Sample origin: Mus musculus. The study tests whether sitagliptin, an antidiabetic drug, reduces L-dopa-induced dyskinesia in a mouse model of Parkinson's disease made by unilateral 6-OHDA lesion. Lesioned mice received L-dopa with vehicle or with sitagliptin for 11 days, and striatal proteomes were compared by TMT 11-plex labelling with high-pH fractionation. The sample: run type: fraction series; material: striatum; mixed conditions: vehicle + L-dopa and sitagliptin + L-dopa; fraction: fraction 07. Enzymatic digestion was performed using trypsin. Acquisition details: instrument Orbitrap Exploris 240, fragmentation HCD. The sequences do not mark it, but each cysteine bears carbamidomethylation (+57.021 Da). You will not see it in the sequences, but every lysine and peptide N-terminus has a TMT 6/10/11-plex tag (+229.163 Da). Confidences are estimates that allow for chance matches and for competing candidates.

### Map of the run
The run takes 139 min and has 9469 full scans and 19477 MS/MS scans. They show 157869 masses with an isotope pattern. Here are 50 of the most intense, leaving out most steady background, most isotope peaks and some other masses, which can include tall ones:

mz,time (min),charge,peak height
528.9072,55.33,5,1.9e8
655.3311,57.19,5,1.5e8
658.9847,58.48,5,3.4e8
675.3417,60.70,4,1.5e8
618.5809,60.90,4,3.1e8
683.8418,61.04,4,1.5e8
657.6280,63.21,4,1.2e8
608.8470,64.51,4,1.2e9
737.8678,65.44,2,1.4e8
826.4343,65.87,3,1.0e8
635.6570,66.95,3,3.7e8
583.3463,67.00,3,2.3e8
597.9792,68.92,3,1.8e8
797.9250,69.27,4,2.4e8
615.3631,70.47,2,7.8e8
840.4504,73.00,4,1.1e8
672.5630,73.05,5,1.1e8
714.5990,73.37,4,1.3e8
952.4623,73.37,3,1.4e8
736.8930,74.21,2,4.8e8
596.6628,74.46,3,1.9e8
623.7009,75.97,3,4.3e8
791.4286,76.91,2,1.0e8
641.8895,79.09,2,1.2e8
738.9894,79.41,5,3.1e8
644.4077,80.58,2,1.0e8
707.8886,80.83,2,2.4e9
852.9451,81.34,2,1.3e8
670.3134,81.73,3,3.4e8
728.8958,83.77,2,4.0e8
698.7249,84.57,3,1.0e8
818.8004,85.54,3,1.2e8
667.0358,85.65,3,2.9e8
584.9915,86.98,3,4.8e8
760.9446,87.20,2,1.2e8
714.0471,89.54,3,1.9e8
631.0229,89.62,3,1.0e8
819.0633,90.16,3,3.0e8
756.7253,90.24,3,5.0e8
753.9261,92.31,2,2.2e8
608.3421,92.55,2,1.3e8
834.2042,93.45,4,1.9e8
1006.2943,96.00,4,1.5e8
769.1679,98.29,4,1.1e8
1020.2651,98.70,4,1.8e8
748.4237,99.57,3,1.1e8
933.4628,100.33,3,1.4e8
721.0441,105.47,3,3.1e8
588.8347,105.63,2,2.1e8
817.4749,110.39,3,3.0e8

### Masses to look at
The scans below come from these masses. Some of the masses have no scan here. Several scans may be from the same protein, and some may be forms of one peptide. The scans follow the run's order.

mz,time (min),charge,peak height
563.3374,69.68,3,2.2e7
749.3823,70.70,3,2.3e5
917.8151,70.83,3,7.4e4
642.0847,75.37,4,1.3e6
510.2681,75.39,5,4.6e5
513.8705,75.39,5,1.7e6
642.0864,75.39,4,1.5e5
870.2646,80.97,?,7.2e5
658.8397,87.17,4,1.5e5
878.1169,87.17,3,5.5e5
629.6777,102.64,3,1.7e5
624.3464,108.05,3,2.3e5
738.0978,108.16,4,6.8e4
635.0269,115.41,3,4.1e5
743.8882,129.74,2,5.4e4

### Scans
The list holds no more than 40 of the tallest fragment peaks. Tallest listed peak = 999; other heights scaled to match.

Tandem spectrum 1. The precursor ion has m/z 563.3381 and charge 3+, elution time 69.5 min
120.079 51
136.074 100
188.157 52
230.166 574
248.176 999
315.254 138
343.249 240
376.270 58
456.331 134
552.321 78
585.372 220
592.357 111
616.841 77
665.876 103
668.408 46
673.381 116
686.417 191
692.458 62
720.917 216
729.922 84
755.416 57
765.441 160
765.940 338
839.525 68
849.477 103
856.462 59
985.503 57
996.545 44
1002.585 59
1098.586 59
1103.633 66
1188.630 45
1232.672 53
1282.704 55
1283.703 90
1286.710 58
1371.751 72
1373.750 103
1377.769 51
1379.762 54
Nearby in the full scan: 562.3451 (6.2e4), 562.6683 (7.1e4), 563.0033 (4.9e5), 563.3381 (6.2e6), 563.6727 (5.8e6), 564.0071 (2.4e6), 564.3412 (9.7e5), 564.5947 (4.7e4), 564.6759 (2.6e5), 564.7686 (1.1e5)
Candidate sequences:
#1 LLETRFSPIARR (50%)
From: Fibrous sheath-interacting protein 2-like (Fsip2l, A2AF73), if the peptide is right
Assigned peaks:
y8 1002.585
y9 1103.633
y9++ 552.321
y10 1232.672
y10++ 616.841
y11++ 673.381
b1 343.249
b2 456.331
b3 585.372
b4 686.417
b4-H2O 668.408
a1 315.254
imm. F 120.079
intact tag 230.166

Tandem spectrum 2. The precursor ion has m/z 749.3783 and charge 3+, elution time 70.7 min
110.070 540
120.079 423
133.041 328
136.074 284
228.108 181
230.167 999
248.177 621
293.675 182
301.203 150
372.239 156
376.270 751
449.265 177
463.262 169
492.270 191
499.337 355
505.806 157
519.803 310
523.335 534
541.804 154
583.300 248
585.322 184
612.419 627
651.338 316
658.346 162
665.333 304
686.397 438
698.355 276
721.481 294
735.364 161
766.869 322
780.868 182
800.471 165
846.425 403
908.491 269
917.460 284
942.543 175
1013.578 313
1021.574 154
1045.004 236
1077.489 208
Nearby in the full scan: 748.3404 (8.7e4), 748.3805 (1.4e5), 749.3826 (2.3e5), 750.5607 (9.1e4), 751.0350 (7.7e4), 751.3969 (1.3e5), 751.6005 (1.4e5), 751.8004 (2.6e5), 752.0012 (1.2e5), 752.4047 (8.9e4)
Candidate sequences:
#1 AEREPLLMCACYFK (99%)
From: Intraflagellar transport protein 122 homolog (Ift122, Q6NWV3)
Assigned peaks:
y1 376.270
y2 523.335
y3 686.397
y4 846.425
y5 917.460
y6 1077.489
b1 301.203
b3++ 293.675
b6++ 463.262
b7++ 519.803
b8++ 585.322
b9++ 665.333
b11++ 780.868
b4-NH3 698.355
b6-NH3 908.491
b7-NH3 1021.574
imm. F 120.079
imm. C(cam) 133.041
imm. Y 136.074
intact tag 230.167

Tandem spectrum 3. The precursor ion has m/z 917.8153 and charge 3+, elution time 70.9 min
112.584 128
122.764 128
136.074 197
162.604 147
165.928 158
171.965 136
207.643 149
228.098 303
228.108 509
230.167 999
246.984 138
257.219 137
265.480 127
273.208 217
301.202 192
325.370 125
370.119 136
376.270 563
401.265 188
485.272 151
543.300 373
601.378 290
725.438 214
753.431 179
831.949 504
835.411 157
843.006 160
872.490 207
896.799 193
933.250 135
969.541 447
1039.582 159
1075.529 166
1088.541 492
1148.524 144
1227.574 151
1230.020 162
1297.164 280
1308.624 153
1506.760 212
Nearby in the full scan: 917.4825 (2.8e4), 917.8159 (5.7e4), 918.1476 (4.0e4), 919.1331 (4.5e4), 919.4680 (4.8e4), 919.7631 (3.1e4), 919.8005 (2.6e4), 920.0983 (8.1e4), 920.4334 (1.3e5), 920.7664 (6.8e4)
Candidate sequences:
#1 AGAGGPLYGDGYGFRLPPSSPQK via the M+1 peak (90%)
From: a variant or close relative of SRC kinase signaling inhibitor 1 (Srcin1, Q9QWI6)
Assigned peaks:
y1 376.270
y3 601.378
y6 872.490
y7 969.541
y7++ 485.272
y13++ 831.949
b1 301.202
b5 543.300
b7 753.431
b10 1088.541
b12 1308.624
b20++ 1075.529
a1 273.208
a3 401.265
a7 725.438
imm. Y 136.074
intact tag 230.167

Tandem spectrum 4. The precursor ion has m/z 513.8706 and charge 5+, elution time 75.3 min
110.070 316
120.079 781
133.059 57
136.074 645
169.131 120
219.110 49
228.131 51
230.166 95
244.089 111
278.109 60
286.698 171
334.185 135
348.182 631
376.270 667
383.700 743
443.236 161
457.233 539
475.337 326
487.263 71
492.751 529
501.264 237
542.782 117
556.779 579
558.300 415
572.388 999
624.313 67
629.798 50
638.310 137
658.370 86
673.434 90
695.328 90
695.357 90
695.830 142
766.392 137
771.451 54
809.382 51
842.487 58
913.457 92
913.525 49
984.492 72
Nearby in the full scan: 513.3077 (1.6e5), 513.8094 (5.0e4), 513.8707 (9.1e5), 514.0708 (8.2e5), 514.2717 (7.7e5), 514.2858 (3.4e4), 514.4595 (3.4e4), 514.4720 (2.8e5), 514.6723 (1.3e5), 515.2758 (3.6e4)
Candidate sequences:
#1 EGAAHAFAQYNLDQFTPVK (99%)
From: F-actin-capping protein subunit alpha-2 (Capza2, P47754)
Assigned peaks:
y1 376.270
y2 475.337
y3 572.388
y3++ 286.698
y4 673.434
b3 487.263
b4 558.300
b5 695.357
b5++ 348.182
b6 766.392
b6++ 383.700
b7 913.457
b7++ 457.233
b8 984.492
b8++ 492.751
b9++ 556.779
b10++ 638.310
b11++ 695.328
b13++ 809.382
b10-NH3++ 629.798
internal AF 219.110
internal NL 228.131
internal DQ 244.089
internal YN 278.109
imm. H 110.070
imm. F 120.079
imm. Y 136.074
intact tag 230.166
b11++ 13C 695.830

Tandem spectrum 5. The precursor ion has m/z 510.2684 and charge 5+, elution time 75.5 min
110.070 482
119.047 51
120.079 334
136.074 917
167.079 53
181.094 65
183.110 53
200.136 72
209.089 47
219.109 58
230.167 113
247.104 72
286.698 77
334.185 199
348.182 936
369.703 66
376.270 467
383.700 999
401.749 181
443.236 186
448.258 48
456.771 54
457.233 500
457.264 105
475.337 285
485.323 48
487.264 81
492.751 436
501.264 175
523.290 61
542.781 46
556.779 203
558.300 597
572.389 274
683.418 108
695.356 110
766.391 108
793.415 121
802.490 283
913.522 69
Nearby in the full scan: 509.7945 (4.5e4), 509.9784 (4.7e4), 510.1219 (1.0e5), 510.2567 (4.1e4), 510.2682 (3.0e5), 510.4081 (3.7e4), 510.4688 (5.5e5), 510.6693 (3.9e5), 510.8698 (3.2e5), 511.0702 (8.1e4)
Compared with scan 4, this peptide measures about 18.01 Da lighter. The peaks in common include that scan's b6++, b7++, b8++, b9++, y1, y2, y3 and y3++.
Candidate sequences:
#1 EGAAHAFAQYNLDQFT(-18.01)PVK (85%)
From: F-actin-capping protein subunit alpha-2 (Capza2, P47754)
Assigned peaks:
y1 376.270
y2 475.337
y3 572.389
y3++ 286.698
y5 802.490
y5++ 401.749
y7++ 523.290
b3 487.264
b4 558.300
b5 695.356
b5++ 348.182
b6 766.391
b6++ 383.700
b7++ 457.233
b8++ 492.751
b9++ 556.779
y6-NH3 913.522
y6-H2O++ 456.771
y6-NH3++ 457.264
internal T(-18.01)P 181.094
internal AF 219.109
imm. H 110.070
imm. F 120.079
imm. Y 136.074
intact tag 230.167

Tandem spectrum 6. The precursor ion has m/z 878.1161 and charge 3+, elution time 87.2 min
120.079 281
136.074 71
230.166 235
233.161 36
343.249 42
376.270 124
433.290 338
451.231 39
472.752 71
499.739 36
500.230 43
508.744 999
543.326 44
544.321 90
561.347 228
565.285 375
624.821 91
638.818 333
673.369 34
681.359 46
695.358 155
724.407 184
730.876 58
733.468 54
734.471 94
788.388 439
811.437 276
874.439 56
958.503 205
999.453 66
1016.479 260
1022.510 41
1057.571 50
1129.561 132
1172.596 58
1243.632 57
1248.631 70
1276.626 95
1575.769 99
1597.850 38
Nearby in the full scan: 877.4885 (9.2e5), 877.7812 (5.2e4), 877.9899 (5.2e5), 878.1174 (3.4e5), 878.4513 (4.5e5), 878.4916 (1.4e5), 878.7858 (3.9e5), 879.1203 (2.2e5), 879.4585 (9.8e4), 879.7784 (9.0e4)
Candidate sequences:
#1 RGETNNDLFLADVFSYQGK (99%)
From: Intraflagellar transport protein 122 homolog (Ift122, Q6NWV3)
Assigned peaks:
y1 376.270
y2 433.290
y3 561.347
y4 724.407
y5 811.437
y6 958.503
y7 1057.571
y8 1172.596
y9 1243.632
b4 673.369
b6++ 451.231
b7 1016.479
b7++ 508.744
b8 1129.561
b8++ 565.285
b9 1276.626
b9++ 638.818
b10++ 695.358
b11++ 730.876
b12 1575.769
b12++ 788.388
y3-NH3 544.321
b7-NH3 999.453
b7-H2O++ 499.739
b7-NH3++ 500.230
a9 1248.631
imm. F 120.079
imm. Y 136.074
intact tag 230.166

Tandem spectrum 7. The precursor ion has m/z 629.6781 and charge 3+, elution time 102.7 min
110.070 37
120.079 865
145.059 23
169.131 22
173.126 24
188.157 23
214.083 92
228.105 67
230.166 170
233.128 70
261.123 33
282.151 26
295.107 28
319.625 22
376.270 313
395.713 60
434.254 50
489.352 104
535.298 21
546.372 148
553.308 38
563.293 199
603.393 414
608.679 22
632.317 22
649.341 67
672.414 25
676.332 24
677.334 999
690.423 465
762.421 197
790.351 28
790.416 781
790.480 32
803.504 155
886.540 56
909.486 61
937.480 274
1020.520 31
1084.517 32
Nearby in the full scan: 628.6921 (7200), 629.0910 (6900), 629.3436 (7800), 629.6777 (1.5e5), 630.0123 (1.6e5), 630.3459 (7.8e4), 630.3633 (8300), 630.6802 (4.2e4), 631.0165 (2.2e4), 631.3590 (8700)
Candidate sequences:
#1 GFENLFM(+15.99)LSGGLK (99%)
From: Centrosomal protein of 41 kDa (Cep41, Q99NF3)
Assigned peaks:
y1 376.270
y2 489.352
y3 546.372
y4 603.393
y5 690.423
y6 803.504
b2 434.254
b3 563.293
b4 677.334
b5 790.416
b6 937.480
b7 1084.517
y5-H2O 672.414
y7-CH4SO 886.540
b7-CH4SO 1020.520
a3 535.298
a4 649.341
a5 762.421
a6 909.486
internal SG 145.059
internal M(+15.99)L-CO 233.128
internal M(+15.99)L 261.123
internal FM(+15.99) 295.107
imm. F 120.079
intact tag 230.166

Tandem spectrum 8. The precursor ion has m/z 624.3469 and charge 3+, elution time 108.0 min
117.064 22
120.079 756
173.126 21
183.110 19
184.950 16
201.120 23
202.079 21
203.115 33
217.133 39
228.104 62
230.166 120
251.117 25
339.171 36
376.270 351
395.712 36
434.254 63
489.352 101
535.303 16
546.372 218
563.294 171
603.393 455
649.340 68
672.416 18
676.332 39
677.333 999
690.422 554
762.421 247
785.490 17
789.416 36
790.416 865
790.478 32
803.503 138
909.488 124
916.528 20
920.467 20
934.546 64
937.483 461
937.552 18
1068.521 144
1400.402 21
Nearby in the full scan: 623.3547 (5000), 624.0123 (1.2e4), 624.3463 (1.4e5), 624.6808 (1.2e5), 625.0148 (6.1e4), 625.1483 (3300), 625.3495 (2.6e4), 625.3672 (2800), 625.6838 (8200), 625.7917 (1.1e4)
Relative to scan 7, the neutral mass is about 15.99 Da lighter. Shared peaks include that scan's b5, b6, y1, y2, y3, y4, y5 and y6. Shifted by that mass: that scan's b7 to 1068.521.
Candidate sequences:
#1 GFENLFMLSGGLK (99%)
From: Centrosomal protein of 41 kDa (Cep41, Q99NF3)
Assigned peaks:
y1 376.270
y2 489.352
y3 546.372
y4 603.393
y5 690.422
y6 803.503
y7 934.546
b2 434.254
b3 563.294
b4 677.333
b5 790.416
b6 937.483
b7 1068.521
y5-H2O 672.416
y6-H2O 785.490
y7-H2O 916.528
a3 535.303
a4 649.340
a5 762.421
a6 909.488
internal LS-CO 173.126
internal LS-H2O 183.110
internal LS 201.120
internal SGG 202.079
imm. F 120.079
intact tag 230.166

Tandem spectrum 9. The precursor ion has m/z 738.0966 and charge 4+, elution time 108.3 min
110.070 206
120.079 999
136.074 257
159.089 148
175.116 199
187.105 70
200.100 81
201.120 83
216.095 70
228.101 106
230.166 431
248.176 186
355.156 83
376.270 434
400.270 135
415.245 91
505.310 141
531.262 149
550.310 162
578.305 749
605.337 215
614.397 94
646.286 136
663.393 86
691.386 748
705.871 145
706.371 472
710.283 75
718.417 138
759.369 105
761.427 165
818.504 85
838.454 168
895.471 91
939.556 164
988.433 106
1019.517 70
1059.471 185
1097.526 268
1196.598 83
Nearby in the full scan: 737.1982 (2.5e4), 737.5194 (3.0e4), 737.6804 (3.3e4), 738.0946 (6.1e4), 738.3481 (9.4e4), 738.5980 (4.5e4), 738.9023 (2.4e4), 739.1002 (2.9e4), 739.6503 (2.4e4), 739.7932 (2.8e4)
Candidate sequences:
#1 GAGYLFGSDVVAQFNAANDIDM(+15.99)ICR (90%)
From: Serine/threonine-protein phosphatase 4 catalytic subunit (Ppp4c, P97470)
Assigned peaks:
y1 175.116
y5 710.283
b3 415.245
b4 578.305
b5 691.386
b6 838.454
b7 895.471
b9 1097.526
b10 1196.598
y4-CH4SO 531.262
y5-CH4SO 646.286
y6-CH4SO 759.369
y8-CH4SO 988.433
y9-CH4SO 1059.471
a4 550.310
a5 663.393
internal AQ 200.100
imm. F 120.079
imm. Y 136.074
intact tag 230.166

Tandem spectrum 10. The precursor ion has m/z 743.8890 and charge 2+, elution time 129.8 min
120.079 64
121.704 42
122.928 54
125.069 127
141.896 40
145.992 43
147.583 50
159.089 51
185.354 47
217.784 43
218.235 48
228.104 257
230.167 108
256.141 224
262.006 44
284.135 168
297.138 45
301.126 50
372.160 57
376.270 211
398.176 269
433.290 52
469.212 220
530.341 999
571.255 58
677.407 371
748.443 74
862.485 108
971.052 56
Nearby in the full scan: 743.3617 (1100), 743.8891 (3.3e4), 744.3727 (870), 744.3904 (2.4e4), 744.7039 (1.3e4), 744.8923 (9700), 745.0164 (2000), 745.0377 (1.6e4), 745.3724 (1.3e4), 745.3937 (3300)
Candidate sequences: unassigned

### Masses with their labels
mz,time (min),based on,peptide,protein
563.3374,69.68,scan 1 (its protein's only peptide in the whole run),LLETRFSPIARR (uncertain),"Fsip2l, if the peptide is right (rests on one peptide)"
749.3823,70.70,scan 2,AEREPLLMCACYFK,Ift122
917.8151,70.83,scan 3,AGAGGPLYGDGYGFRLPPSSPQK via the M+1 peak,a variant or close relative of Srcin1
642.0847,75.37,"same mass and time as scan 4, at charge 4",EGAAHAFAQYNLDQFTPVK,Capza2
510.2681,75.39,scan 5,EGAAHAFAQYNLDQFT(-18.01)PVK,Capza2
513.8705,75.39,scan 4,EGAAHAFAQYNLDQFTPVK,Capza2
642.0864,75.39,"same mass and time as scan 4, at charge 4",EGAAHAFAQYNLDQFTPVK,Capza2
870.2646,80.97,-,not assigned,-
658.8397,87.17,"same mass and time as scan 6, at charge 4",RGETNNDLFLADVFSYQGK,Ift122
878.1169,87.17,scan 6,RGETNNDLFLADVFSYQGK,Ift122
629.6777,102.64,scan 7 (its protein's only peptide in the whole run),GFENLFM(+15.99)LSGGLK,Cep41 (rests on one peptide)
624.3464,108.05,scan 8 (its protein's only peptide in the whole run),GFENLFMLSGGLK,Cep41 (rests on one peptide)
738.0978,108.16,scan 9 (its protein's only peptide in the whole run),GAGYLFGSDVVAQFNAANDIDM(+15.99)ICR,Ppp4c (rests on one peptide)
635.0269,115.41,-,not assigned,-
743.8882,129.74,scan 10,not assigned,-

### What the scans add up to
- Scans 2 and 6: 2 peptides of Intraflagellar transport protein 122 homolog (Ift122, Q6NWV3). These scans cover residues 628-646 and 744-757 of its 1182 residues.